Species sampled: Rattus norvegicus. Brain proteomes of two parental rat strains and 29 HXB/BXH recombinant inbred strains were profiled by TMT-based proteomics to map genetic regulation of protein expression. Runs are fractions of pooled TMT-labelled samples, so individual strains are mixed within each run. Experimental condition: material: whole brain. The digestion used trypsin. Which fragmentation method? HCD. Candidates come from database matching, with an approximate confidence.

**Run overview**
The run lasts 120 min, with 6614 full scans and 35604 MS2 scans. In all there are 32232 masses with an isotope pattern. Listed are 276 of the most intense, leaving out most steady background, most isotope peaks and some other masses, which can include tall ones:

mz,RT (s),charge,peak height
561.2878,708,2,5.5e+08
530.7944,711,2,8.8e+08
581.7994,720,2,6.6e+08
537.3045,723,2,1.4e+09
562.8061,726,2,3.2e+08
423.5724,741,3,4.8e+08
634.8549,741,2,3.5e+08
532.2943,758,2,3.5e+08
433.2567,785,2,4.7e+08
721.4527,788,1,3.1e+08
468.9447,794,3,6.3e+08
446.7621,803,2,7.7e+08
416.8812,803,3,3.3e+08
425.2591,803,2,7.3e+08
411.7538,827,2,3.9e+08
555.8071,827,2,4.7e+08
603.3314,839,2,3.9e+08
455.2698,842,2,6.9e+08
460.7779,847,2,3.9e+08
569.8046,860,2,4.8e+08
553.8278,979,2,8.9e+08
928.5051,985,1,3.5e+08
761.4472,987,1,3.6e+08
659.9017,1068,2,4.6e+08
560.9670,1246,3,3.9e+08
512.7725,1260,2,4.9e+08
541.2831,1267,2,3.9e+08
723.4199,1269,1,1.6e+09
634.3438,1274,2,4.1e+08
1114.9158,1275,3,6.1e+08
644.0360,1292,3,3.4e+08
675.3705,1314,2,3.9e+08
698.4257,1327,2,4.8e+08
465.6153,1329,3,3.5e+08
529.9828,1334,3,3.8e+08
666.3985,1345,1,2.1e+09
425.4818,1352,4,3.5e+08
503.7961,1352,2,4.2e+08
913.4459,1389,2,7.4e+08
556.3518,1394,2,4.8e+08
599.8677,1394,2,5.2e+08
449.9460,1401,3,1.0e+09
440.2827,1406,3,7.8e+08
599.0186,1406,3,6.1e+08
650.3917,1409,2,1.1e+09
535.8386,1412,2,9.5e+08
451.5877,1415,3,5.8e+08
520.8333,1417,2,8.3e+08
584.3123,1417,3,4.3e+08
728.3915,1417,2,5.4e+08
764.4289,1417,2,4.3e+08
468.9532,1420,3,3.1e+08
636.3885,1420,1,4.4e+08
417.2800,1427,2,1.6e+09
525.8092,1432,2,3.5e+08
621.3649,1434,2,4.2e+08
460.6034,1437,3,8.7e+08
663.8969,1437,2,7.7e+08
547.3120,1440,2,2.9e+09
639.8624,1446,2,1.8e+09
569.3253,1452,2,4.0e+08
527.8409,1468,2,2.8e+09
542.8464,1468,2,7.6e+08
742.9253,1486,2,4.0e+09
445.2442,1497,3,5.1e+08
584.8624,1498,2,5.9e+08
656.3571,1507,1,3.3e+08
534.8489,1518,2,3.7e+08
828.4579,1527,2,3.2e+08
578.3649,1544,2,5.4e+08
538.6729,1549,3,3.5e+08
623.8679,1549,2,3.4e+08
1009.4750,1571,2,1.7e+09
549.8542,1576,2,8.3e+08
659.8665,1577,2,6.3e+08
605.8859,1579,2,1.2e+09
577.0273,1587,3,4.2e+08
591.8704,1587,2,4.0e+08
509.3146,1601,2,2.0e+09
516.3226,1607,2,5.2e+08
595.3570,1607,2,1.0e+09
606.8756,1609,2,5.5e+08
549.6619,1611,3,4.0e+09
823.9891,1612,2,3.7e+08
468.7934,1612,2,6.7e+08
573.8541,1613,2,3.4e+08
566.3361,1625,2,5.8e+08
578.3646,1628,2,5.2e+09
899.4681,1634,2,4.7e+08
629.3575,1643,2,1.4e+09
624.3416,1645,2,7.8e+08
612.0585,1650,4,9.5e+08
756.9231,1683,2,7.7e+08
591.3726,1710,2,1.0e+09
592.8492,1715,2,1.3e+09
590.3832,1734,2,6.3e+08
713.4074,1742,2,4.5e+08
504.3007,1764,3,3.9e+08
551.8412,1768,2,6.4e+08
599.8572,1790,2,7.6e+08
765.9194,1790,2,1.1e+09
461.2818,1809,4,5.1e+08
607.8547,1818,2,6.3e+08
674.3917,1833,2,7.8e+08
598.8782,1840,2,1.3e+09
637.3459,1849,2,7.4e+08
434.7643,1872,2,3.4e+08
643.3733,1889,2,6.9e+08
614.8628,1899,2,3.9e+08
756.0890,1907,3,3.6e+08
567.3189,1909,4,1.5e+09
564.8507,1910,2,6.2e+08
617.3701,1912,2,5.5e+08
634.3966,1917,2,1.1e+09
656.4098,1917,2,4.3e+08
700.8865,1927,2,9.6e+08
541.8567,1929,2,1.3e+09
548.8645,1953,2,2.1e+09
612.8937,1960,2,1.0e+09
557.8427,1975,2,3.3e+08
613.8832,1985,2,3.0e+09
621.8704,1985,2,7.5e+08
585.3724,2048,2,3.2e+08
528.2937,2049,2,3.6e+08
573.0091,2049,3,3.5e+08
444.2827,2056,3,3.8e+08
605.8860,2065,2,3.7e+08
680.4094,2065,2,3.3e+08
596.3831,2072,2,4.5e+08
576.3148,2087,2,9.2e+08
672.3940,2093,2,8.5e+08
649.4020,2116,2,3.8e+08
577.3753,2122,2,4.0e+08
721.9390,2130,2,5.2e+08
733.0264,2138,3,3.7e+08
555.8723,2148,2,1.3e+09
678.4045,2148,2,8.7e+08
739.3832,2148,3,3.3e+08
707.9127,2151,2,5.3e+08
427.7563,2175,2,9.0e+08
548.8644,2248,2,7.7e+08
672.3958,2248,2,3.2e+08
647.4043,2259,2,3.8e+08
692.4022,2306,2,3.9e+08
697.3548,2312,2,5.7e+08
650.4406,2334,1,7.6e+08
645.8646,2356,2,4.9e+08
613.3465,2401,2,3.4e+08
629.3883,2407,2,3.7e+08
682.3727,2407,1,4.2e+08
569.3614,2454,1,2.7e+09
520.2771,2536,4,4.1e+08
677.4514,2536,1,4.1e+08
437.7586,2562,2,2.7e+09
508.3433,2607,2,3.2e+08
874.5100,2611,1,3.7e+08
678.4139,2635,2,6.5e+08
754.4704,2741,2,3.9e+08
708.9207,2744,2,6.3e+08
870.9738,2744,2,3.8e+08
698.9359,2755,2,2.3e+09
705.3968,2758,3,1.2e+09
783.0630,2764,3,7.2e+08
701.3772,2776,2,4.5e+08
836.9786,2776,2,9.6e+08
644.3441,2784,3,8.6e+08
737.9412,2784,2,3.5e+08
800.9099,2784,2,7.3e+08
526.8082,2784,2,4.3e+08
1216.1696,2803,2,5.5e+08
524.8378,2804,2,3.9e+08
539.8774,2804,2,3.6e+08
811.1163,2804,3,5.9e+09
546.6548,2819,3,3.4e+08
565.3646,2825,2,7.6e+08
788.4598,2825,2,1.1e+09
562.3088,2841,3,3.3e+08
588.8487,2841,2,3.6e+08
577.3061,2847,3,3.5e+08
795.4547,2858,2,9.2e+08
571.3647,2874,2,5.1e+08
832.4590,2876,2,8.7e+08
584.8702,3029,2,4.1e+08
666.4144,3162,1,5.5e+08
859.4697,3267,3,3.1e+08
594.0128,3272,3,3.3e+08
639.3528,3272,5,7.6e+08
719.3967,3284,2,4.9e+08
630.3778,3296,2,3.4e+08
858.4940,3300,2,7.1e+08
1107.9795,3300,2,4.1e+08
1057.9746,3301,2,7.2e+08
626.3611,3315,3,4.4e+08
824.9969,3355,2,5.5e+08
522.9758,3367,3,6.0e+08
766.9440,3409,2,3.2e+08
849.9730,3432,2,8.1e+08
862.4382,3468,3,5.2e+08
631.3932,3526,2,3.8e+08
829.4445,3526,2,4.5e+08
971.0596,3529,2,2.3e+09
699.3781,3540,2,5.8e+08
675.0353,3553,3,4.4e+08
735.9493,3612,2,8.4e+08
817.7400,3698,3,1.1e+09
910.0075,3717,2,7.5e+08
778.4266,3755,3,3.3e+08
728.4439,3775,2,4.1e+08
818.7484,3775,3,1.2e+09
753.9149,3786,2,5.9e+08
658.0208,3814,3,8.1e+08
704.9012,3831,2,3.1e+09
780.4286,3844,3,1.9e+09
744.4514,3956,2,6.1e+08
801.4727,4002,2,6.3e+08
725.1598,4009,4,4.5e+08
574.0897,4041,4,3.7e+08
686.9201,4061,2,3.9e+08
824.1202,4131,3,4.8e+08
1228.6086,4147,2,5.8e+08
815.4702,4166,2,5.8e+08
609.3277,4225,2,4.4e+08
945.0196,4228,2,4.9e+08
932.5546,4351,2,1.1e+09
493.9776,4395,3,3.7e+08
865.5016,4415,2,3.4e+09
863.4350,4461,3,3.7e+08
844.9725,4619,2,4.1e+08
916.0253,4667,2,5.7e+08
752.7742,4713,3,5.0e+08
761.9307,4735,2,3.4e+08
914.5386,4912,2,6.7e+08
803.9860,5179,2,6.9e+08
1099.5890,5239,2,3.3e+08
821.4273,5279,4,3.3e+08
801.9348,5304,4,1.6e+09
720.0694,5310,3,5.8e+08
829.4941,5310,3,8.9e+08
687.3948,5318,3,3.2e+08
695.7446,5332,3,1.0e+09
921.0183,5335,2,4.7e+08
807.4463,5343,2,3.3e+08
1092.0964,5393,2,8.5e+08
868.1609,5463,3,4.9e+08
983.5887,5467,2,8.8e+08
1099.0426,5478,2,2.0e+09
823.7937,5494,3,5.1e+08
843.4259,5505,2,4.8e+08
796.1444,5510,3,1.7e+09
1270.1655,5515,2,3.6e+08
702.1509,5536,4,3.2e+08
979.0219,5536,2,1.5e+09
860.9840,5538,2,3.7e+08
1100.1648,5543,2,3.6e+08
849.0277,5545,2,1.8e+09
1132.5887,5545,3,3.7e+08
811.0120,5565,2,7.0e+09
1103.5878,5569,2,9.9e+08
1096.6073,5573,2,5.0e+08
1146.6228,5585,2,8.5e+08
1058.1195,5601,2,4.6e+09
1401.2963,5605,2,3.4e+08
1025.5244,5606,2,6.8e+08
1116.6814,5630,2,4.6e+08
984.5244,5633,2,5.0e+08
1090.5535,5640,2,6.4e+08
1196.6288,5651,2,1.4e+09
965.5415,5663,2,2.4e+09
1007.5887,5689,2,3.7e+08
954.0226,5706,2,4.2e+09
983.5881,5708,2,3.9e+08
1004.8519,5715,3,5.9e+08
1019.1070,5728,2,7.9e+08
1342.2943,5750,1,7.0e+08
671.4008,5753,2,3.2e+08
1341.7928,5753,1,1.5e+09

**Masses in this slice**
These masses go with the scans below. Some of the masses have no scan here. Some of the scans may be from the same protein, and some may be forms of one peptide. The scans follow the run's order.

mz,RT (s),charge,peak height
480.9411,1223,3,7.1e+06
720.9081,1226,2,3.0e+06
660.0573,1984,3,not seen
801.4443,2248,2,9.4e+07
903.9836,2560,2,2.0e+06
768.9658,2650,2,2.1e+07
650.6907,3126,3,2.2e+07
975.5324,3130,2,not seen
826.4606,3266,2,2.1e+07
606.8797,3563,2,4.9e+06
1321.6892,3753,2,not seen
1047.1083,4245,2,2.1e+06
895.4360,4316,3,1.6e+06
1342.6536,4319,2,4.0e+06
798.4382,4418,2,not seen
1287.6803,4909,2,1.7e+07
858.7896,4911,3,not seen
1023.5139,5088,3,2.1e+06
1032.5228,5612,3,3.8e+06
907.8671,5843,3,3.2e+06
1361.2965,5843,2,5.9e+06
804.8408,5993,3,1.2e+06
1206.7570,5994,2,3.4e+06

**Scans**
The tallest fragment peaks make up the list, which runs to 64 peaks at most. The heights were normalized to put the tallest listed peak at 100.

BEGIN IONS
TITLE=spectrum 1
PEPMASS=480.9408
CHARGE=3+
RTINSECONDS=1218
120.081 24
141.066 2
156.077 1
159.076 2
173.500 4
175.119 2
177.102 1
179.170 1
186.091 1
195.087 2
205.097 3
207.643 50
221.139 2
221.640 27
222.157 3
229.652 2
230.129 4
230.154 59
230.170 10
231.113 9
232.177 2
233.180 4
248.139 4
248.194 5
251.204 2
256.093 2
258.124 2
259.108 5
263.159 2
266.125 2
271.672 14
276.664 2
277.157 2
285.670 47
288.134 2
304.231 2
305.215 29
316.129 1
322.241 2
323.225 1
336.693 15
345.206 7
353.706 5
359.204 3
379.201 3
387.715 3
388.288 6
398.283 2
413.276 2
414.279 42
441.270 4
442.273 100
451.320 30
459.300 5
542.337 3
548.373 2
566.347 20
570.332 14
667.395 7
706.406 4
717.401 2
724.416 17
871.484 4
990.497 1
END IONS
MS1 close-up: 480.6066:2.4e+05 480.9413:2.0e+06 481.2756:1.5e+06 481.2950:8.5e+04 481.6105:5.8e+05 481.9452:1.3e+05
Putative IDs:
1) (tmtpro)-HQFGTDK(tmtpro), 0.99
Source protein: SR-related and CTD-associated factor 4 (Scaf4, Q63627)
Assigned peaks: {"b1": 442.27, "b2^2": 285.67, "a1": 414.28, "y1": 451.32, "tag ion": 305.22, "b1^2": 221.64, "immonium F": 120.08, "y2": 566.35, "y4": 724.42, "b2": 570.33, "y3": 667.40, "y4-H2O^2": 353.71, "y5": 871.48, "y4-H2O": 706.41, "internal-FG": 205.10, "a2": 542.34, "b4^2": 387.72, "b3^2": 359.20, "b4-NH3^2": 379.20, "internal-GT-H2O": 141.07, "internal-GT": 159.08, "b3": 717.40, "b2-NH3^2": 277.16, "b2-H2O^2": 276.66, "internal-FG-CO": 177.10, "b6": 990.50}

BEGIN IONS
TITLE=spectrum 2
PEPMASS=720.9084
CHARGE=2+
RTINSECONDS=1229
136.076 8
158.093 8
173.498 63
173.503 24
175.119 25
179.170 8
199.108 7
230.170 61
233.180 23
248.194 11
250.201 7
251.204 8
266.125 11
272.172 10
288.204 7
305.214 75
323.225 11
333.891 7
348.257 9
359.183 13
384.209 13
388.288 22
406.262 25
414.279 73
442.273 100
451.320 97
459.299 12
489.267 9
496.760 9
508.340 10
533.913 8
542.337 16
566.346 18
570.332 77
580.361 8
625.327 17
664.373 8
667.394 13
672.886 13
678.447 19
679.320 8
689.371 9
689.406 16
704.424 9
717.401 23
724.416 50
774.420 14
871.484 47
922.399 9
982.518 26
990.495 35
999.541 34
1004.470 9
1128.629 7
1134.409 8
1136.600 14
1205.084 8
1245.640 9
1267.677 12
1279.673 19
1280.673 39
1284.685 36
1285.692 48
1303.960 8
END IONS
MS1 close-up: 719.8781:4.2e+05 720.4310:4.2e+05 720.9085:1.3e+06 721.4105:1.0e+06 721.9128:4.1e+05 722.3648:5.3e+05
Same neutral mass as scan 1, in a different charge state and at about the same time. Recurring here: that scan's b2, b3, b6, y1, y2, y3, y4 and y5.
Putative IDs:
1) (tmtpro)-HQFGTDK(tmtpro), 0.99
Source protein: SR-related and CTD-associated factor 4 (Scaf4, Q63627)
Assigned peaks: {"b1": 442.27, "y1": 451.32, "b2": 570.33, "tag ion": 305.21, "a1": 414.28, "y4": 724.42, "y5": 871.48, "b6": 990.50, "y6": 999.54, "y6-NH3": 982.52, "b3": 717.40, "y2": 566.35, "a3": 689.41, "a2": 542.34, "b4": 774.42, "y3": 667.39}

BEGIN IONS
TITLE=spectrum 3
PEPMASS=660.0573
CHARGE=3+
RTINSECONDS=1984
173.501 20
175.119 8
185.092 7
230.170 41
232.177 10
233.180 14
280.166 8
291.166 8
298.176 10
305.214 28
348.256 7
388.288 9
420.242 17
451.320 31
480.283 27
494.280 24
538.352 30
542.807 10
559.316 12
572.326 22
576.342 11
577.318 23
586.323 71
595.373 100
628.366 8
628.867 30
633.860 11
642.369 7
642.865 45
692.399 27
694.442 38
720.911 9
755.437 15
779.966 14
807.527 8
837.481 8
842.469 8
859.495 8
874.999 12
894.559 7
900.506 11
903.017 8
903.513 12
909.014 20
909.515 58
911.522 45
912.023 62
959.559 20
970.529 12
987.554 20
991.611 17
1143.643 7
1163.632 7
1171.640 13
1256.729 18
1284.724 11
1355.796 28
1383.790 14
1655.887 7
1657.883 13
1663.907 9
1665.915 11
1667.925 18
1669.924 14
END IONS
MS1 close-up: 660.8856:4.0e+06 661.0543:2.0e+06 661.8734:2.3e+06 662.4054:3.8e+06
Putative IDs:
1) (tmtpro)-DRPVSQPSLVGSK(tmtpro), 0.99
Source protein: Serine/threonine-protein kinase WNK1 (Wnk1, Q9JIH7)
Assigned peaks: {"y3": 595.37, "b8^2": 586.32, "b9^2": 642.87, "y4": 694.44, "y1": 451.32, "y2": 538.35, "a10": 1355.80, "tag ion": 305.21, "b10^2": 692.40, "b6^2": 494.28, "b8-H2O^2": 577.32, "b6": 987.55, "a6": 959.56, "a9": 1256.73, "b1": 420.24, "y7": 991.61, "b4-NH3": 755.44, "b10": 1383.79, "y12^2": 779.97, "b8": 1171.64, "b6-NH3": 970.53, "b2-NH3": 559.32, "b9": 1284.72, "b9-H2O^2": 633.86, "b2": 576.34, "b7^2": 542.81, "internal-PSL": 298.18, "b11^2": 720.91, "y5": 807.53, "internal-PSL-H2O": 280.17, "b5-NH3": 842.47, "b5": 859.50, "y6": 894.56, "a8": 1143.64, "internal-PS": 185.09}

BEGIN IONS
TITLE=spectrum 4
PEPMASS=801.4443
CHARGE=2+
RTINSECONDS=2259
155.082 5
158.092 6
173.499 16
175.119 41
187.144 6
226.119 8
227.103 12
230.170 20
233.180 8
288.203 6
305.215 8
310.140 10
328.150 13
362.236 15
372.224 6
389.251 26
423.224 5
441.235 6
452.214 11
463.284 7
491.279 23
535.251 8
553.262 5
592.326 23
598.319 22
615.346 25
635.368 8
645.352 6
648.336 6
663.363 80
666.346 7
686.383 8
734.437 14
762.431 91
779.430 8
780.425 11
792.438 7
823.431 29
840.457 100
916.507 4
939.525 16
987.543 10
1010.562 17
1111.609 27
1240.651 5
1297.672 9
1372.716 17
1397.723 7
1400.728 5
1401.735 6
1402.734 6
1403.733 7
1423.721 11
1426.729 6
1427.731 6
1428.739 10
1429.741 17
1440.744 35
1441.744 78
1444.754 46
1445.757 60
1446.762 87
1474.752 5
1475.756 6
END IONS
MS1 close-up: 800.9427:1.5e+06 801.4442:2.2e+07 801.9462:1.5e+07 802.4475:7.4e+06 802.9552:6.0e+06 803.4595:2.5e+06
Putative IDs:
1) (tmtpro)-GETAVPGAPETLR, 0.99
Source protein: Glycerol-3-phosphate phosphatase (Pgp, D3ZDK7)
Assigned peaks: {"y8": 840.46, "b5": 762.43, "b4": 663.36, "y1": 175.12, "y8-NH3": 823.43, "y11": 1111.61, "y3": 389.25, "y5": 615.35, "b3": 592.33, "b2": 491.28, "y5-NH3": 598.32, "y10": 1010.56, "y9": 939.53, "b1": 362.24, "a5": 734.44, "internal-PET": 328.15, "internal-PE": 227.10, "internal-PGAPE": 452.21, "internal-PET-H2O": 310.14, "b8": 987.54, "tag ion": 305.22, "internal-PGA": 226.12, "y6": 686.38, "a4": 635.37, "precursor-H2O^2": 792.44, "a2": 463.28, "y2": 288.20, "y1-NH3": 158.09, "internal-PETL": 441.24, "y3-NH3": 372.22, "b4-H2O": 645.35, "internal-PGAPET": 553.26, "y12": 1240.65, "internal-PG": 155.08, "b7": 916.51}

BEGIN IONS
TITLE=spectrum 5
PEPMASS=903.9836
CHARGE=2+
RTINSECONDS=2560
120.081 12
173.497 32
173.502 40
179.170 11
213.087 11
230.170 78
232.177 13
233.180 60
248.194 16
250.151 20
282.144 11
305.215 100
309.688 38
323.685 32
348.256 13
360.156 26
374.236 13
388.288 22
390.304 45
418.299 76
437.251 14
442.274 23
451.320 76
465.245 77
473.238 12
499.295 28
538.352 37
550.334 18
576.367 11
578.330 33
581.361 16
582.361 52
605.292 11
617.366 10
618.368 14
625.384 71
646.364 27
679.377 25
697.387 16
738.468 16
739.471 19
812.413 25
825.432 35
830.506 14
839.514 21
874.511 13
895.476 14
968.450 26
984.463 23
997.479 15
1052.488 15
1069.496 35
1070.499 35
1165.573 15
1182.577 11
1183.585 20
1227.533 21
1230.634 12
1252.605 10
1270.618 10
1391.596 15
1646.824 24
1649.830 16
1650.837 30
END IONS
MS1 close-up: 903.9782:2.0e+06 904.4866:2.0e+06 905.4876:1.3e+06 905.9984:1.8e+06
Putative IDs:
1) (tmtpro)-C(cam)LTC(cam)ETISSK(tmtpro), 0.99
Source protein: Ubiquitin carboxyl-terminal hydrolase 12 (Usp12, D0RB01)
Assigned peaks: {"tag ion": 305.22, "b1": 465.25, "y1": 451.32, "y3": 625.38, "y2": 538.35, "b6 13C": 1070.50, "b6": 1069.50, "b2": 578.33, "b5": 968.45, "b3": 679.38, "y5": 839.51, "a2": 550.33, "y4": 738.47, "a1": 437.25, "precursor-NH3^2": 895.48, "b7": 1182.58}

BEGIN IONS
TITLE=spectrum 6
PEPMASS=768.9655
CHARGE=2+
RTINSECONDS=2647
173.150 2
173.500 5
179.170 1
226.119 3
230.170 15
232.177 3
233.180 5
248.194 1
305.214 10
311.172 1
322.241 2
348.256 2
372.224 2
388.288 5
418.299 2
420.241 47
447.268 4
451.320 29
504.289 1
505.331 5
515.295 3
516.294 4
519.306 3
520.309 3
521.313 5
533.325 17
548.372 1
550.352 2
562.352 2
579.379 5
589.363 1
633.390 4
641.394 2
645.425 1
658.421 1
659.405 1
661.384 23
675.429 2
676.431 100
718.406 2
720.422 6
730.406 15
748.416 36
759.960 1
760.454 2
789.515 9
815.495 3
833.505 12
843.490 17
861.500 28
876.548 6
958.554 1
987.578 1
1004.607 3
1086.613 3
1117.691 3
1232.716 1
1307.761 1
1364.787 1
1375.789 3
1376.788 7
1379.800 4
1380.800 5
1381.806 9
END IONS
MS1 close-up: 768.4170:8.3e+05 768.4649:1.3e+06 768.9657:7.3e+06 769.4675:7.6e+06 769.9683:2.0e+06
Putative IDs:
1) (tmtpro)-DIQSLPQK(tmtpro), 0.99
Source protein: EH-domain containing 4 (Ehd4, Q8R3Z7)
Assigned peaks: {"y3": 676.43, "b1": 420.24, "b4": 748.42, "y1": 451.32, "b5": 861.50, "b3": 661.38, "b5-H2O": 843.49, "b2": 533.33, "b4-H2O": 730.41, "a5": 833.51, "tag ion": 305.21, "y4": 789.52, "a4": 720.42, "y5": 876.55, "a2": 505.33, "y2": 579.38, "a3": 633.39, "y7": 1117.69, "internal-PQ": 226.12, "y6": 1004.61, "b7": 1086.61, "precursor-NH3^2": 760.45, "y2-NH3": 562.35, "y3-H2O": 658.42, "y6-NH3": 987.58, "precursor-H2O^2": 759.96, "y3-NH3": 659.41, "b6": 958.55}

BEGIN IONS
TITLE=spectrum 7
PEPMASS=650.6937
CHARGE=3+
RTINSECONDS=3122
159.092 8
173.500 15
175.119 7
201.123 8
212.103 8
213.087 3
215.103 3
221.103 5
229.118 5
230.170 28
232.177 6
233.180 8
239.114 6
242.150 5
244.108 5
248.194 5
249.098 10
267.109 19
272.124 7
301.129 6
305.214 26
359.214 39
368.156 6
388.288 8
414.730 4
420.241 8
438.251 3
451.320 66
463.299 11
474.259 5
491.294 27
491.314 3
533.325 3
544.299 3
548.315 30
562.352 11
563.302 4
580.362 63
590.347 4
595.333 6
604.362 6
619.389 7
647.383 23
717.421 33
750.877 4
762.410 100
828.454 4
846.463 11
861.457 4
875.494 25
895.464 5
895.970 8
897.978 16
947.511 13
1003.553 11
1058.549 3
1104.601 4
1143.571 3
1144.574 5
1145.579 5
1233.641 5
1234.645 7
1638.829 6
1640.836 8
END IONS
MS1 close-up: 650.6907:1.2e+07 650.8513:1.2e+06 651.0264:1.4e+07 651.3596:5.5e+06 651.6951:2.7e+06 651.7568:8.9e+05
Putative IDs:
1) (tmtpro)-WGVDLQTEHEK(tmtpro), 0.99
Source protein: Asparaginyl-tRNA synthetase (Nars2, A0A8I6A5J1)
Assigned peaks: {"b4": 762.41, "y1": 451.32, "y2": 580.36, "y3^2": 359.21, "y3": 717.42, "b2": 548.32, "b1": 491.29, "tag ion": 305.21, "b5": 875.49, "b3": 647.38, "internal-EH": 267.11, "y5": 947.51, "a1": 463.30, "y4": 846.46, "y2-H2O": 562.35, "b6": 1003.55, "internal-EH-H2O": 249.10, "immonium W": 159.09, "internal-DL-CO": 201.12, "b8 13C": 1234.65, "a3": 619.39, "internal-GVD": 272.12, "internal-EH-CO": 239.11, "internal-TEH": 368.16, "b8": 1233.64, "internal-LQ": 242.15, "y5^2": 474.26, "internal-DL": 229.12, "y4-H2O^2": 414.73, "b7": 1104.60, "y4-H2O": 828.45, "y6-NH3": 1058.55, "internal-VD": 215.10}

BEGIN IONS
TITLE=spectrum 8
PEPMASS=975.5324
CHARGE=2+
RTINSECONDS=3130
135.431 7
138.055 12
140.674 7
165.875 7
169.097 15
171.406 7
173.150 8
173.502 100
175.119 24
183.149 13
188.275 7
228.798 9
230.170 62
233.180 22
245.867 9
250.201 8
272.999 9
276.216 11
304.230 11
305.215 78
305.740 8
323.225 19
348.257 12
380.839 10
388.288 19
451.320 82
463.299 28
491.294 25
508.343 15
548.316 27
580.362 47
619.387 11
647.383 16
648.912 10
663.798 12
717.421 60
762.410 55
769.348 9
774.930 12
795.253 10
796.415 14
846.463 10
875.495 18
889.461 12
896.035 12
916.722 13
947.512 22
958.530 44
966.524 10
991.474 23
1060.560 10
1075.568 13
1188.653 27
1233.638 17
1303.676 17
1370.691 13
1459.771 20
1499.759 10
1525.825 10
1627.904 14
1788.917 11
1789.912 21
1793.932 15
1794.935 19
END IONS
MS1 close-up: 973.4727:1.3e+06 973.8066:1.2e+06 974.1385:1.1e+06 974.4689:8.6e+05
Same neutral mass as scan 7, in a different charge state and at about the same time. Shared peaks include scan 7's b4, b5, b8, y1, y2, y3, y4 and y5.
Putative IDs:
1) (tmtpro)-WGVDLQTEHEK(tmtpro), 0.99
Source protein: Asparaginyl-tRNA synthetase (Nars2, A0A8I6A5J1)
Assigned peaks: {"y1": 451.32, "tag ion": 305.22, "y3": 717.42, "b4": 762.41, "y2": 580.36, "a1": 463.30, "y7": 1188.65, "b2": 548.32, "b1": 491.29, "y5": 947.51, "y10": 1459.77, "b5": 875.50, "b8": 1233.64, "y8": 1303.68, "b3": 647.38, "y6": 1075.57, "b9": 1370.69, "a3": 619.39, "precursor-H2O^2": 966.52, "y4": 846.46}

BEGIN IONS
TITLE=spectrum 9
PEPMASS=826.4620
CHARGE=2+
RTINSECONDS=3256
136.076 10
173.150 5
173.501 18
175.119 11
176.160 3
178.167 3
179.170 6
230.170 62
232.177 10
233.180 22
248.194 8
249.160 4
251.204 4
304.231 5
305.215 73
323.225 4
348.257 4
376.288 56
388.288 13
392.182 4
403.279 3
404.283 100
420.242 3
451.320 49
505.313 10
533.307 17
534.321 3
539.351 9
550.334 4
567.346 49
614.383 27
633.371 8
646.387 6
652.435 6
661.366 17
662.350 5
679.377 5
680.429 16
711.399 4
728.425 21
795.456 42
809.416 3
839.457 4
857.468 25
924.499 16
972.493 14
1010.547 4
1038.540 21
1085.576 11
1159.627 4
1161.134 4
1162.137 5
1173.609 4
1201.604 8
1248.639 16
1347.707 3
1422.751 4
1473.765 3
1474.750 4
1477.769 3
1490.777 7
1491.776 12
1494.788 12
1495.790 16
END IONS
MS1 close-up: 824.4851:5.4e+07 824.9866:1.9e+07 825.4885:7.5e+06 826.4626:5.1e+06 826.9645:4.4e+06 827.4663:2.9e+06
Putative IDs:
1) (tmtpro)-VYLDENYK(tmtpro), 0.99
Source protein: Inositol polyphosphate-5-phosphatase A (Inpp5a, D3ZZX1)
Assigned peaks: {"b1": 404.28, "tag ion": 305.22, "a1": 376.29, "y1": 451.32, "b2": 567.35, "b4": 795.46, "y2": 614.38, "y4": 857.47, "y3": 728.43, "b6": 1038.54, "b5": 924.50, "b3": 680.43, "y7": 1248.64, "y5": 972.49, "y6": 1085.58, "immonium Y": 136.08, "a2": 539.35, "b7": 1201.60, "a3": 652.44, "y4-H2O": 839.46, "a7": 1173.61, "a6": 1010.55, "y3-NH3": 711.40, "internal-YLD": 392.18}

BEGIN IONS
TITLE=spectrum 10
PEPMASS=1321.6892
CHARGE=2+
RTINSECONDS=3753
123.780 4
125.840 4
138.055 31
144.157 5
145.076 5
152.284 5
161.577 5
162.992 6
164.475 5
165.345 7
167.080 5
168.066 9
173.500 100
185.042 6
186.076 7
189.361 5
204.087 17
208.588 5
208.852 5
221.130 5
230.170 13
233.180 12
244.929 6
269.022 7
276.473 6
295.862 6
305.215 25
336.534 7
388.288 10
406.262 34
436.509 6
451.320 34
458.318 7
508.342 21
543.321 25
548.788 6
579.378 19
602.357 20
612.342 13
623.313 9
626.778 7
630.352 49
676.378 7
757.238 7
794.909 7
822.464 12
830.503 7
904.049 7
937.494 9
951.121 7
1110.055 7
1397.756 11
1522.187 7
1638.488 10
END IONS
Putative IDs:
1) (tmtpro)-THSPQTSAMLFTVDNEAGK(tmtpro), 0.99
Source protein: Alanine--tRNA ligase, cytoplasmic (Aars1, P50475)
Assigned peaks: {"b3": 630.35, "b1": 406.26, "y1": 451.32, "b2": 543.32, "tag ion": 305.22, "y2": 508.34, "a3": 602.36, "y3": 579.38, "b3-H2O": 612.34, "y5": 822.46, "y10": 1397.76, "b9^2": 623.31, "y6": 937.49, "y18-H2O^2": 1110.06, "b12-H2O^2": 794.91}

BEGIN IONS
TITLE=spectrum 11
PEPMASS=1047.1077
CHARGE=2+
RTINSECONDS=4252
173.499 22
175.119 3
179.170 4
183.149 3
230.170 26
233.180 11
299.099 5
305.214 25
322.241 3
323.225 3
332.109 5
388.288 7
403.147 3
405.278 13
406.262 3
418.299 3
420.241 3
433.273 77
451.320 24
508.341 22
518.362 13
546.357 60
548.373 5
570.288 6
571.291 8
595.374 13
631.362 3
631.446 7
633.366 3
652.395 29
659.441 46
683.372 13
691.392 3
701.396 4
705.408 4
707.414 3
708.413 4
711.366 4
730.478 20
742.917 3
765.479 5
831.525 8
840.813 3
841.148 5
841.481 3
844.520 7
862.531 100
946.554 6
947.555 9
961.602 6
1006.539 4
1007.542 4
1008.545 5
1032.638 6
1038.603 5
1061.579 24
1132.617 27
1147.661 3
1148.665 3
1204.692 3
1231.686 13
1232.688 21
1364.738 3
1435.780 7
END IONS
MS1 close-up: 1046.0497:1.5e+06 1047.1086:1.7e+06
Putative IDs:
1) (tmtpro)-QLIATDDAVPLGSGK(tmtpro), 0.99
Source protein: Ribosomal protein S6 kinase related (Bltp2, F1LSX1)
Assigned peaks: {"y6": 862.53, "b1": 433.27, "b2": 546.36, "b3": 659.44, "y4": 652.40, "b8": 1132.62, "tag ion": 305.21, "y1": 451.32, "b7": 1061.58, "y2": 508.34, "b4": 730.48, "b9": 1231.69, "y3": 595.37, "a2": 518.36, "a1": 405.28, "b5": 831.53, "y6-H2O": 844.52, "a3": 631.45, "b6": 946.55, "y8": 1032.64, "y7": 961.60, "precursor-NH3^2": 1038.60, "y5": 765.48, "internal-TDD": 332.11, "internal-ATDD": 403.15, "y9 13C": 1148.67, "y9": 1147.66}

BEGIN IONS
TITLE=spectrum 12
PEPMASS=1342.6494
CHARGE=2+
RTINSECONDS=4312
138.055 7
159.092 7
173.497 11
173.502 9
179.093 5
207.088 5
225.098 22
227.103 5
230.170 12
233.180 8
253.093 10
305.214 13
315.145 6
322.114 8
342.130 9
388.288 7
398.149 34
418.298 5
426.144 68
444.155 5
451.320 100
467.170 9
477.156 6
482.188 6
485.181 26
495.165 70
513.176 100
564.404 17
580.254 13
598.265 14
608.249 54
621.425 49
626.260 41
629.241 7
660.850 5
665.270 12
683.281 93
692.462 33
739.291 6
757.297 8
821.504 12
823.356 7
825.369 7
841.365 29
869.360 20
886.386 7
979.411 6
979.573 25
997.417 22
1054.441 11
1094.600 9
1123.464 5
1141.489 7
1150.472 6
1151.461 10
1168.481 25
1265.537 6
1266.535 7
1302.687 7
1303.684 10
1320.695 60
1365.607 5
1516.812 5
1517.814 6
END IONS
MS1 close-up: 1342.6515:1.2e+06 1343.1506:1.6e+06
Putative IDs:
1) (ac)-MDHSLGWQGNPVPEDGTEAGIK(tmtpro), 0.99
Source protein: Septin 4 (Septin4, A0A096MJW0)
Assigned peaks: {"b4": 513.18, "y1": 451.32, "b6": 683.28, "b4-H2O": 495.17, "b3": 426.14, "y10": 1320.70, "b5-H2O": 608.25, "y3": 621.43, "b5": 626.26, "a3": 398.15, "y4": 692.46, "a7": 841.37, "a4": 485.18, "b10": 1168.48, "y7": 979.57, "b8": 997.42, "internal-HS": 225.10, "b7": 869.36, "y2": 564.40, "a5": 598.27, "tag ion": 305.21, "b6-H2O": 665.27, "y5": 821.50, "b9": 1054.44, "internal-DH": 253.09, "b10-NH3": 1151.46, "y10-H2O 13C": 1303.68, "y8": 1094.60, "internal-PED": 342.13, "b11 13C": 1266.54, "internal-PEDGTE": 629.24, "immonium W": 159.09, "y10-H2O": 1302.69, "b8-H2O": 979.41, "y12 13C": 1517.81, "b10-H2O": 1150.47, "b11": 1265.54, "internal-WQ": 315.15, "internal-PE": 227.10, "y12": 1516.81, "internal-HS-H2O": 207.09}

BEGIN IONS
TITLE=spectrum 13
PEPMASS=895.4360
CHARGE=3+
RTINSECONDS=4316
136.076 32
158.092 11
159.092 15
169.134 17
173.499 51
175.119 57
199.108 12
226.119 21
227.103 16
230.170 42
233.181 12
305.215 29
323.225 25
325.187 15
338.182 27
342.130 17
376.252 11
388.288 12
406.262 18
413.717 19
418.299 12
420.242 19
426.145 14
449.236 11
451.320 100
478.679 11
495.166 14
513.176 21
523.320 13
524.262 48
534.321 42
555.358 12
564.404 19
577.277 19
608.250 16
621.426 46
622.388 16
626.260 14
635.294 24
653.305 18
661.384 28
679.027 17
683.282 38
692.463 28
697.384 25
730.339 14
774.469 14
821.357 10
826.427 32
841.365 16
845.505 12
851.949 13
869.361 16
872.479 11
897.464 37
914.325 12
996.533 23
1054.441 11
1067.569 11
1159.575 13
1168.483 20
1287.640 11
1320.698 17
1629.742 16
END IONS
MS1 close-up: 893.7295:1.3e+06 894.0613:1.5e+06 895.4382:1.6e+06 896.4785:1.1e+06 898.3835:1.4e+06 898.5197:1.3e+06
The same neutral mass as scan 12, in a different charge state and at about the same time. Shared peaks include scan 12's b7, b9, b10, y1, y2, y3, y4 and y10.
Putative IDs:
1) (ac)-MDHSLGWQGNPVPEDGTEAGIK(tmtpro), 0.99
Source protein: Septin 4 (Septin4, A0A096MJW0)
Assigned peaks: {"y1": 451.32, "y3": 621.43, "b6": 683.28, "tag ion": 305.22, "y4": 692.46, "internal-HSL": 338.18, "b4": 513.18, "b10": 1168.48, "y2": 564.40, "internal-PED": 342.13, "y10": 1320.70, "b7": 869.36, "b5-H2O": 608.25, "a7": 841.37, "immonium W": 159.09, "b3": 426.15, "b4-H2O": 495.17, "b5": 626.26, "b9": 1054.44}

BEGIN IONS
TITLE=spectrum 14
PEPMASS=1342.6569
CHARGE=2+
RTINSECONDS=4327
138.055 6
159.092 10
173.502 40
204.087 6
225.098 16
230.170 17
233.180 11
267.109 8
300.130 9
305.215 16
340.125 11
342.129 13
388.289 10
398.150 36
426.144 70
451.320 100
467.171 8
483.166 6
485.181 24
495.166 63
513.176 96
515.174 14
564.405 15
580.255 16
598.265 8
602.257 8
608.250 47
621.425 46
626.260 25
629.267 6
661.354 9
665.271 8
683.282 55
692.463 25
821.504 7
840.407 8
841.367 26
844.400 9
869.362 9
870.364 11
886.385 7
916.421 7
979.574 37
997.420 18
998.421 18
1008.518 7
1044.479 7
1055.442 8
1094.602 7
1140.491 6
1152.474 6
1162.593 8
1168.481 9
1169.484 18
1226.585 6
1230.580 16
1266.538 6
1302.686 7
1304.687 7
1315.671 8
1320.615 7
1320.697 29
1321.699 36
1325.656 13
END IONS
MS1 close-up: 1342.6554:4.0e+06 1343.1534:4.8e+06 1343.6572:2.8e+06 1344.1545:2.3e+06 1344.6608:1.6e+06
Same neutral mass as scan 13, in a different charge state and at about the same time. Recurring here: scan 13's b6, b7, b10, y1, y2, y3, y4 and y10.
Putative IDs:
1) (ac)-MDHSLGWQGNPVPEDGTEAGIK(tmtpro), 0.99
Source protein: Septin 4 (Septin4, A0A096MJW0)
Assigned peaks: {"y1": 451.32, "b4": 513.18, "b3": 426.14, "b4-H2O": 495.17, "b6": 683.28, "b5-H2O": 608.25, "y3": 621.43, "y7": 979.57, "a3": 398.15, "y10 13C": 1321.70, "y10": 1320.70, "a7": 841.37, "b5": 626.26, "y4": 692.46, "a4": 485.18, "b8 13C": 998.42, "b8": 997.42, "tag ion": 305.22, "internal-HS": 225.10, "y2": 564.41, "internal-PED": 342.13, "internal-DHS": 340.13, "immonium W": 159.09, "internal-QGN": 300.13, "b10": 1168.48, "b7": 869.36, "a5": 598.27, "b6-H2O": 665.27, "y8": 1094.60, "y10-H2O": 1302.69, "y5": 821.50, "a10": 1140.49}

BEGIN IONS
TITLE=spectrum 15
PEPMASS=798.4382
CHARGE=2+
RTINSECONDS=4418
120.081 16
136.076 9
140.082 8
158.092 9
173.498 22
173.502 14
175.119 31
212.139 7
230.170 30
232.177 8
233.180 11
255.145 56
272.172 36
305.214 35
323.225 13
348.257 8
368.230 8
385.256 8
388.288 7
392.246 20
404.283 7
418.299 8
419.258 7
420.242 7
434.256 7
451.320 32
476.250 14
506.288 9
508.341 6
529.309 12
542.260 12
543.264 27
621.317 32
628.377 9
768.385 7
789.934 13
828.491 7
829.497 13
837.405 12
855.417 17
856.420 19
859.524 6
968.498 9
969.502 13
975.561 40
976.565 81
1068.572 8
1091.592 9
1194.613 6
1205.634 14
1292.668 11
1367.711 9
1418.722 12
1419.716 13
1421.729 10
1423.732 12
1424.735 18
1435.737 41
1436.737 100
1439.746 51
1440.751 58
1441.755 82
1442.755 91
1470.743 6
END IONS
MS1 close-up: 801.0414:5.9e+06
Putative IDs:
1) (tmtpro)-SNDFSIVGSLPR, 0.99
Source protein: Glycine receptor subunit beta (Glrb, P20781)
Assigned peaks: {"y2-NH3": 255.15, "y9": 975.56, "y2": 272.17, "tag ion": 305.21, "b3": 621.32, "y1": 175.12, "b1": 392.25, "b5": 855.42, "immonium F": 120.08, "y5": 529.31, "b5-H2O": 837.41, "y6": 628.38, "b2": 506.29, "y1-NH3": 158.09, "b6": 968.50, "y3": 385.26, "y3-NH3": 368.23, "b4": 768.39, "y8": 828.49}

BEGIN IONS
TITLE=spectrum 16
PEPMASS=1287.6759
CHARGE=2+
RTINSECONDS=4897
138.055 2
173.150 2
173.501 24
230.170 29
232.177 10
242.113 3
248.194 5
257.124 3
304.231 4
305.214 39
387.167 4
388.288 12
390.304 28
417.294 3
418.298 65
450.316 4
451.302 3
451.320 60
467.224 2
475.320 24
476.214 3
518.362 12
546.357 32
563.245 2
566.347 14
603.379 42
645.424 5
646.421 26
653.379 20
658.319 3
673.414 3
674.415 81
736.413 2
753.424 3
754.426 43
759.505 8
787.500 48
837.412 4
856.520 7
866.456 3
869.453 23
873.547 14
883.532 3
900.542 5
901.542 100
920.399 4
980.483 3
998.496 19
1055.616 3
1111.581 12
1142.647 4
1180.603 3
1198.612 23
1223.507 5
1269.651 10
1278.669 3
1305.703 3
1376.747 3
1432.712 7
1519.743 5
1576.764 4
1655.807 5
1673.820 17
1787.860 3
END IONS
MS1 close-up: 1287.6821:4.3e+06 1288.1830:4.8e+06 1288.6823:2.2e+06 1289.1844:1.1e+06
Putative IDs:
1) (tmtpro)-LGAGALNPGSYASLEDTSDK(tmtpro), 0.99
Source protein: CLIP-associating protein 2 (Clasp2, Q99JD4)
Assigned peaks: {"b7": 901.54, "b5": 674.42, "b1": 418.30, "y1": 451.32, "b6": 787.50, "y4": 754.43, "b4": 603.38, "tag ion": 305.21, "b3": 546.36, "a1": 390.30, "a5": 646.42, "b2": 475.32, "y5": 869.45, "y8": 1198.61, "y3": 653.38, "y6": 998.50, "y13": 1673.82, "y2": 566.35, "a7": 873.55, "y7": 1111.58, "a3": 518.36, "y9": 1269.65, "a6": 759.51, "y10": 1432.71, "y11": 1519.74, "y13-H2O": 1655.81, "y13^2": 837.41, "y12": 1576.76, "b10": 1142.65, "b7-H2O": 883.53, "b12": 1376.75, "b9": 1055.62, "internal-PGS": 242.11, "internal-PGSYA": 476.21, "y8-H2O": 1180.60, "precursor-H2O^2": 1278.67, "internal-GAGA": 257.12, "b11": 1305.70, "y14": 1787.86, "y6-H2O": 980.48, "internal-PGSYAS": 563.25, "y4-H2O": 736.41}

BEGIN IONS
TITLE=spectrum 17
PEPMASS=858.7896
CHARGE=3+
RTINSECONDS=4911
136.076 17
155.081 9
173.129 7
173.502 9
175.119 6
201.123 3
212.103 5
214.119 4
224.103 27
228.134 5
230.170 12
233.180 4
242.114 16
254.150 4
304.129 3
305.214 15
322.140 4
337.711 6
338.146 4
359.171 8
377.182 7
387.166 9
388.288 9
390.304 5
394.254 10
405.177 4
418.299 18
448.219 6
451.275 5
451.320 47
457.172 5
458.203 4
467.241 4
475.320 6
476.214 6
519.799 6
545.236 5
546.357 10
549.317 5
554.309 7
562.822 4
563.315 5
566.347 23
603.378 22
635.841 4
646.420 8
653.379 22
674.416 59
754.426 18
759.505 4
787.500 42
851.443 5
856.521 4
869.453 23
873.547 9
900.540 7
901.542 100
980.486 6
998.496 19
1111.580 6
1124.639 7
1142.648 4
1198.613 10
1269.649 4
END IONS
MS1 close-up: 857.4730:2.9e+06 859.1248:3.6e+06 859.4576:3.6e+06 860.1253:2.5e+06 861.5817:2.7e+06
Same neutral mass as scan 16, in a different charge state and at about the same time. The peaks in common include that scan's y2, y3, y4, y5, y6, y7, y8 and y9.
Putative IDs:
1) (tmtpro)-LGAGALNPGSYASLEDTSDK(tmtpro), 0.99
Source protein: CLIP-associating protein 2 (Clasp2, Q99JD4)
Assigned peaks: {"b7": 901.54, "b5": 674.42, "y1": 451.32, "b6": 787.50, "internal-PGS-H2O": 224.10, "y5": 869.45, "y2": 566.35, "y3": 653.38, "b4": 603.38, "y6": 998.50, "b1": 418.30, "y4": 754.43, "immonium Y": 136.08, "internal-PGS": 242.11, "tag ion": 305.21, "b3": 546.36, "y8": 1198.61, "internal-PG": 155.08, "a7": 873.55, "a5": 646.42, "internal-SL-CO": 173.13, "b10-H2O": 1124.64, "y6-H2O": 980.49, "b2": 475.32, "y7": 1111.58, "internal-PGSYA": 476.21, "internal-NP": 212.10, "y2-NH3": 549.32, "a1": 390.30, "internal-LN": 228.13, "y5-H2O": 851.44, "a6": 759.51, "internal-PGSY": 405.18, "b10": 1142.65, "internal-SYA": 322.14, "y9": 1269.65, "internal-SL": 201.12, "internal-SYA-H2O": 304.13}

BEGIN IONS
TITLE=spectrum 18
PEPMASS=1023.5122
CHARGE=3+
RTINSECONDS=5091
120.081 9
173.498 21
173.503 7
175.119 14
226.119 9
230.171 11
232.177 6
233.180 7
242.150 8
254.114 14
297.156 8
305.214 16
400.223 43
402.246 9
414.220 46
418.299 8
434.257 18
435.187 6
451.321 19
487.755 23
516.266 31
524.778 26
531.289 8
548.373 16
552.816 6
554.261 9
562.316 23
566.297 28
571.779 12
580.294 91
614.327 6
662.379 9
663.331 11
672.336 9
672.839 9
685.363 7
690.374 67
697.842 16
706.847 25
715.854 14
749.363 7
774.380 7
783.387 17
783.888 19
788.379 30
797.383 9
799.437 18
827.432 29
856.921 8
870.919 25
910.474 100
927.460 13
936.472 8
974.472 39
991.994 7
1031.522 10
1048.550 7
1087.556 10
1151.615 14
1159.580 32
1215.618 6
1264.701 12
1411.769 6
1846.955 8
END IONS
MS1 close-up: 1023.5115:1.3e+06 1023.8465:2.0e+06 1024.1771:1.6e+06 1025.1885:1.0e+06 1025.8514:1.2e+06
Putative IDs:
1) (tmtpro)-EQQHFGQPSSYFLQLPQAM(ox)ELNR, 0.99
Source protein: Kynurenine--oxoglutarate transaminase 1 (Kyat1, Q08415)
Assigned peaks: {"y8-CH4SO": 910.47, "b7^2": 580.29, "b3": 690.37, "b4^2": 414.22, "y8": 974.47, "b7": 1159.58, "b6^2": 516.27, "b11-H2O^2": 788.38, "b4": 827.43, "b10-H2O^2": 706.85, "b12^2": 870.92, "b5^2": 487.76, "b2": 562.32, "b1": 434.26, "a4": 799.44, "tag ion": 305.21, "y10-CH4SO": 1151.62, "y1": 175.12, "b10^2": 715.85, "b13^2": 927.46, "b7-NH3^2": 571.78, "y11-CH4SO": 1264.70, "b9-H2O^2": 663.33, "y9": 1087.56, "b6": 1031.52, "b11^2": 797.38, "y3": 402.25, "internal-QP": 226.12, "a3": 662.38, "immonium F": 120.08, "b9^2 13C": 672.84, "b9^2": 672.34, "internal-LQ": 242.15, "internal-PQA": 297.16, "y4": 531.29, "y6": 749.36, "y6-CH4SO": 685.36, "y12-CH4SO": 1411.77, "internal-PSSY": 435.19, "y10": 1215.62, "y5-CH4SO": 614.33}

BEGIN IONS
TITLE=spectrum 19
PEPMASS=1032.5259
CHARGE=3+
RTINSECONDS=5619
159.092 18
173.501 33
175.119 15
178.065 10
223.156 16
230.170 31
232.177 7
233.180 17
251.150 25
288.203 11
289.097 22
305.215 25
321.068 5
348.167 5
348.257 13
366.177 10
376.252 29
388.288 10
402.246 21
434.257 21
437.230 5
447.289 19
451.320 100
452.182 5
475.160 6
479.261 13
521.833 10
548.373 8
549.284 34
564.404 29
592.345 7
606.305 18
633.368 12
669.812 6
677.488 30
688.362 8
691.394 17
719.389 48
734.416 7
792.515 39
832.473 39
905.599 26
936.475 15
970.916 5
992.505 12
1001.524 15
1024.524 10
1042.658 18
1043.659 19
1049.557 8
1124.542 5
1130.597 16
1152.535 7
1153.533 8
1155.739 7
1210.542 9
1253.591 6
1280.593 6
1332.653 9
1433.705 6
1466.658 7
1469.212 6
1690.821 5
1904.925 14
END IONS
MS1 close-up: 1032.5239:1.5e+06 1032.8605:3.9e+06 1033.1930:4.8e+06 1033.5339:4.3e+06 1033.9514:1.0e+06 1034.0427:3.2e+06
Putative IDs:
1) (tmtpro)-EDGILC(cam)C(cam)QGEC(cam)QWLHLDLIK(tmtpro), 0.99
Source protein: Spermidine synthase (Srm, M0RCX8)
Assigned peaks: {"y1": 451.32, "b4": 719.39, "y4": 792.52, "b5": 832.47, "b2": 549.28, "y3": 677.49, "y2": 564.40, "y5": 905.60, "internal-LH": 251.15, "tag ion": 305.22, "internal-C(cam)Q": 289.10, "b1": 434.26, "y6 13C": 1043.66, "y6": 1042.66, "b3": 606.31, "immonium W": 159.09, "a4": 691.39, "internal-LH-CO": 223.16, "internal-LHLD": 479.26, "b6": 992.51, "y6^2": 521.83, "internal-HLD": 366.18, "b7 13C": 1153.53, "b10": 1466.66, "b7": 1152.54, "y7": 1155.74, "b8": 1280.59, "internal-C(cam)QGE": 475.16, "internal-WLH": 437.23, "internal-C(cam)C(cam)": 321.07, "a7": 1124.54}

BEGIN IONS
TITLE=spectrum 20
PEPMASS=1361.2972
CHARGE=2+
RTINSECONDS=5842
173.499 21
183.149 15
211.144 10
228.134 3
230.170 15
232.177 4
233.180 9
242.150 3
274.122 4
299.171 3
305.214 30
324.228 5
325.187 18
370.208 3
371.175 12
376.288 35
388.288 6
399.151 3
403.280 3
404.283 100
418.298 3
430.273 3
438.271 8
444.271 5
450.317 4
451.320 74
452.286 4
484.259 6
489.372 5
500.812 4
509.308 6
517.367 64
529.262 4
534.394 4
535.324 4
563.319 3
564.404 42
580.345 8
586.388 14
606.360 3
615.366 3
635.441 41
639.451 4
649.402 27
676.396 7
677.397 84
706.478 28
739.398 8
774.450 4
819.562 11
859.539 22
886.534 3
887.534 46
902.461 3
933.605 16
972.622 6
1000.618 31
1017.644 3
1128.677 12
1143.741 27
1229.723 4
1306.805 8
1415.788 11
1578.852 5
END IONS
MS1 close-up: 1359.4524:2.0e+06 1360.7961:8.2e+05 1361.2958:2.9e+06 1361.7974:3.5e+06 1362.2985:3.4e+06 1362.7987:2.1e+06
Putative IDs:
1) (tmtpro)-VLC(cam)PIIQTADYPINLAAIK(tmtpro), 0.99
Source protein: CLIP-associating protein 2 (Clasp2, Q99JD4)
Assigned peaks: {"b1": 404.28, "b3": 677.40, "y1": 451.32, "b2": 517.37, "b5": 887.53, "y2": 564.40, "y3": 635.44, "a1": 376.29, "b6": 1000.62, "tag ion": 305.21, "y4": 706.48, "a3": 649.40, "y8": 1143.74, "a5": 859.54, "internal-PIN": 325.19, "y6": 933.61, "internal-PI-CO": 183.15, "internal-LC(cam)P": 371.18, "b7": 1128.68, "b10": 1415.79, "y5": 819.56, "internal-PI": 211.14, "internal-PINLAA": 580.35, "internal-PINL": 438.27, "y9": 1306.81, "internal-LC(cam)PI": 484.26, "internal-PINLA": 509.31, "a6": 972.62, "b11": 1578.85, "internal-PII": 324.23, "a2": 489.37, "internal-LC(cam)": 274.12, "internal-PIIQ": 452.29, "b4": 774.45, "b8": 1229.72, "internal-NLA": 299.17, "internal-NLAA": 370.21, "internal-IQ": 242.15, "internal-IN": 228.13}

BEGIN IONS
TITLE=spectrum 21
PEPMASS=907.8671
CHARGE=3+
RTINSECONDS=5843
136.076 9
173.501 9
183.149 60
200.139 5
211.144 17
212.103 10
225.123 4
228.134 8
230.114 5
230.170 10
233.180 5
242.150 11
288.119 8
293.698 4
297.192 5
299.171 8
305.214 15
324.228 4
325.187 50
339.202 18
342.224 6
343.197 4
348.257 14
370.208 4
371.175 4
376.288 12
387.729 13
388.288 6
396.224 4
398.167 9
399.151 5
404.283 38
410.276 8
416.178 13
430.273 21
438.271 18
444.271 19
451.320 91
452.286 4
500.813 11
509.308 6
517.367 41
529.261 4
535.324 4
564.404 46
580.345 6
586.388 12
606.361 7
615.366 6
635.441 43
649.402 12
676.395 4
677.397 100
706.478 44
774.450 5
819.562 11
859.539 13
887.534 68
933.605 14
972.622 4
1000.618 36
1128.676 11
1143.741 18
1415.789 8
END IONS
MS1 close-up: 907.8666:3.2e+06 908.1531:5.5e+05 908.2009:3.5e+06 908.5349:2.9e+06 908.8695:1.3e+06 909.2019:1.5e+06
Same neutral mass as scan 20, in a different charge state and at about the same time. Recurring here: that scan's b10, y1, y2, y3, y4, y5, y6 and y8.
Putative IDs:
1) (tmtpro)-VLC(cam)PIIQTADYPINLAAIK(tmtpro), 0.99
Source protein: CLIP-associating protein 2 (Clasp2, Q99JD4)
Assigned peaks: {"b3": 677.40, "y1": 451.32, "b5": 887.53, "internal-PI-CO": 183.15, "internal-PIN": 325.19, "y2": 564.40, "y4": 706.48, "y3": 635.44, "b2": 517.37, "b1": 404.28, "b6": 1000.62, "y8": 1143.74, "internal-PINL": 438.27, "internal-PI": 211.14, "tag ion": 305.21, "y6": 933.61, "internal-QTAD": 416.18, "a5": 859.54, "a1": 376.29, "a3": 649.40, "b7": 1128.68, "internal-IQ": 242.15, "y5": 819.56, "internal-QT-H2O": 212.10, "immonium Y": 136.08, "internal-IN": 228.13, "internal-TAD": 288.12, "internal-NLA": 299.17, "b10": 1415.79, "internal-PINLAA": 580.35, "internal-PINLA": 509.31, "b4": 774.45, "internal-IN-CO": 200.14, "internal-QT": 230.11, "internal-NLAA": 370.21, "internal-LC(cam)P": 371.18, "internal-IQT": 343.20, "internal-PIIQ": 452.29, "a6": 972.62, "internal-PII": 324.23}

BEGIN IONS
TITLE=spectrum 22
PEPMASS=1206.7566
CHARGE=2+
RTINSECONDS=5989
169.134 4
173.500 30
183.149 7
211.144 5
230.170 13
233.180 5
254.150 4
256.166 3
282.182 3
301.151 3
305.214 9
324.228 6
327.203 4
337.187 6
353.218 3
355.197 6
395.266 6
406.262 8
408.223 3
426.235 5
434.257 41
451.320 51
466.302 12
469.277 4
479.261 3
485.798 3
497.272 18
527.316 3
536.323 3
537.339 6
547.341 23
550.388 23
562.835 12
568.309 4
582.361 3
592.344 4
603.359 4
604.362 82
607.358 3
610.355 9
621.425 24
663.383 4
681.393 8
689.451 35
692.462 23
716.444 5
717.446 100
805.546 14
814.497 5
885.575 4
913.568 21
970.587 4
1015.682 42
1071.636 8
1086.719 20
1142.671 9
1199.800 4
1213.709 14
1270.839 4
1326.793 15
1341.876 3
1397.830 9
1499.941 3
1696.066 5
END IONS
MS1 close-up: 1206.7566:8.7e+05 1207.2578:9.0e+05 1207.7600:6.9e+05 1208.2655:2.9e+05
Putative IDs:
1) (tmtpro)-ELGLPVGTAAIAPIIAAVK(tmtpro), 0.99
Source protein: Zinc phosphodiesterase ELAC protein 2 (Elac2, Q8CGS5)
Assigned peaks: {"b4": 717.45, "b3": 604.36, "y1": 451.32, "y7": 1015.68, "b1": 434.26, "a4": 689.45, "y3": 621.43, "y4": 692.46, "y2": 550.39, "b2": 547.34, "b6": 913.57, "y8": 1086.72, "internal-PVGTAA": 497.27, "b11": 1326.79, "y5": 805.55, "b10": 1213.71, "internal-PIIAA": 466.30, "b12": 1397.83, "tag ion": 305.21, "b9": 1142.67, "a1": 406.26, "b8": 1071.64, "internal-LP-CO": 183.15, "internal-PII": 324.23, "internal-IAPI": 395.27, "internal-PVGT": 355.20, "internal-LP": 211.14, "internal-PVGTA": 426.24, "b5": 814.50, "y15": 1696.07, "internal-PVG": 254.15, "internal-AAIA": 327.20, "b7": 970.59, "y9": 1199.80, "y10": 1270.84, "a6": 885.58, "internal-GTAA": 301.15, "internal-IAP": 282.18, "internal-AIAP": 353.22, "y11": 1341.88, "internal-AAI": 256.17, "y13": 1499.94}

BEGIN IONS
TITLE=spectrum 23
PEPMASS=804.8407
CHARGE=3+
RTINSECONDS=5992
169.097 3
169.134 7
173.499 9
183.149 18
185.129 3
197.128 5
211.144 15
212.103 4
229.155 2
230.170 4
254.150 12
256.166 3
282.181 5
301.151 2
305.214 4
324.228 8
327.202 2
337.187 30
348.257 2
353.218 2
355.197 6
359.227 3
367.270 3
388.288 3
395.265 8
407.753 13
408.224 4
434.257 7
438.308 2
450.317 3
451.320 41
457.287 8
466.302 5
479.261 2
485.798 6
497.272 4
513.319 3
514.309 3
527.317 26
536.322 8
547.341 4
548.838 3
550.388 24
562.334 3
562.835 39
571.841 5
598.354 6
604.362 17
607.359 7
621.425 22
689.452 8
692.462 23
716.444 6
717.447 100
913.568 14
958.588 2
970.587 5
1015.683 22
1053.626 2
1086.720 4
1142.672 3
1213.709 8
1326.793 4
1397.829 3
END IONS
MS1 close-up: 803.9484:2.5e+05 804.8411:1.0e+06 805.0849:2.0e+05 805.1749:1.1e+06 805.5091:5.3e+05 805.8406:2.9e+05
Same neutral mass as scan 22, in a different charge state and at about the same time. Recurring here: scan 22's b11, b12, y1, y2, y3, y4, y7 and y8.
Putative IDs:
1) (tmtpro)-ELGLPVGTAAIAPIIAAVK(tmtpro), 0.99
Source protein: Zinc phosphodiesterase ELAC protein 2 (Elac2, Q8CGS5)
Assigned peaks: {"b4": 717.45, "y1": 451.32, "y2": 550.39, "y4": 692.46, "y3": 621.43, "y7": 1015.68, "internal-LP-CO": 183.15, "b3": 604.36, "internal-LP": 211.14, "b6": 913.57, "internal-PVG": 254.15, "b10": 1213.71, "a4": 689.45, "internal-PII": 324.23, "internal-IAPI": 395.27, "internal-PV-CO": 169.13, "b1": 434.26, "internal-PVGT": 355.20, "internal-PIIAA": 466.30, "internal-PV": 197.13, "b7": 970.59, "internal-IAP": 282.18, "tag ion": 305.21, "b11": 1326.79, "b2": 547.34, "internal-PVGTAA": 497.27, "y8": 1086.72, "internal-AP": 169.10, "b9": 1142.67, "b12": 1397.83, "internal-AI": 185.13, "internal-AAI": 256.17, "internal-GTAA": 301.15, "b8-H2O": 1053.63, "internal-AIAP": 353.22, "internal-AAIA": 327.20}

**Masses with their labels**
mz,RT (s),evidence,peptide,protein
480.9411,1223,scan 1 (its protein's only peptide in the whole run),(tmtpro)-HQFGTDK(tmtpro),Scaf4 (rests on one peptide)
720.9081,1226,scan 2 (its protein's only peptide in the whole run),(tmtpro)-HQFGTDK(tmtpro),Scaf4 (rests on one peptide)
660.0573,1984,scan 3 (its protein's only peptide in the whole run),(tmtpro)-DRPVSQPSLVGSK(tmtpro),Wnk1 (rests on one peptide)
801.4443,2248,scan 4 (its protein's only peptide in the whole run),(tmtpro)-GETAVPGAPETLR,Pgp (rests on one peptide)
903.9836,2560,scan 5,(tmtpro)-C(cam)LTC(cam)ETISSK(tmtpro),Usp12
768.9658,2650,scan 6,(tmtpro)-DIQSLPQK(tmtpro),Ehd4
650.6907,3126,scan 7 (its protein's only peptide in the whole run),(tmtpro)-WGVDLQTEHEK(tmtpro),Nars2 (rests on one peptide)
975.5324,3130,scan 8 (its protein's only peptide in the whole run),(tmtpro)-WGVDLQTEHEK(tmtpro),Nars2 (rests on one peptide)
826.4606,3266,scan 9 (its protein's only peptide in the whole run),(tmtpro)-VYLDENYK(tmtpro),Inpp5a (rests on one peptide)
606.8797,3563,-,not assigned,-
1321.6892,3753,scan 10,(tmtpro)-THSPQTSAMLFTVDNEAGK(tmtpro),Aars1
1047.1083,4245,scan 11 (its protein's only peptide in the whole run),(tmtpro)-QLIATDDAVPLGSGK(tmtpro),Bltp2 (rests on one peptide)
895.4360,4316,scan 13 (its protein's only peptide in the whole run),(ac)-MDHSLGWQGNPVPEDGTEAGIK(tmtpro),Septin4 (rests on one peptide)
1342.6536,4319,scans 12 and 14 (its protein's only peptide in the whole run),(ac)-MDHSLGWQGNPVPEDGTEAGIK(tmtpro),Septin4 (rests on one peptide)
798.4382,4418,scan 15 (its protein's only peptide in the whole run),(tmtpro)-SNDFSIVGSLPR,Glrb (rests on one peptide)
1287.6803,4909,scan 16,(tmtpro)-LGAGALNPGSYASLEDTSDK(tmtpro),Clasp2
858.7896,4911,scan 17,(tmtpro)-LGAGALNPGSYASLEDTSDK(tmtpro),Clasp2
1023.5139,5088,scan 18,(tmtpro)-EQQHFGQPSSYFLQLPQAM(ox)ELNR,Kyat1
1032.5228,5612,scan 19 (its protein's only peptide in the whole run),(tmtpro)-EDGILC(cam)C(cam)QGEC(cam)QWLHLDLIK(tmtpro),Srm (rests on one peptide)
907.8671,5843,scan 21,(tmtpro)-VLC(cam)PIIQTADYPINLAAIK(tmtpro),Clasp2
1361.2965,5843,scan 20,(tmtpro)-VLC(cam)PIIQTADYPINLAAIK(tmtpro),Clasp2
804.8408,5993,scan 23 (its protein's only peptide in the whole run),(tmtpro)-ELGLPVGTAAIAPIIAAVK(tmtpro),Elac2 (rests on one peptide)
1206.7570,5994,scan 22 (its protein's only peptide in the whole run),(tmtpro)-ELGLPVGTAAIAPIIAAVK(tmtpro),Elac2 (rests on one peptide)

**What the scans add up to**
- Scans 16, 17, 20 and 21: 2 peptides of CLIP-associating protein 2 (Clasp2, Q99JD4). These scans cover residues 401-420 and 1174-1192 of its 1286 residues.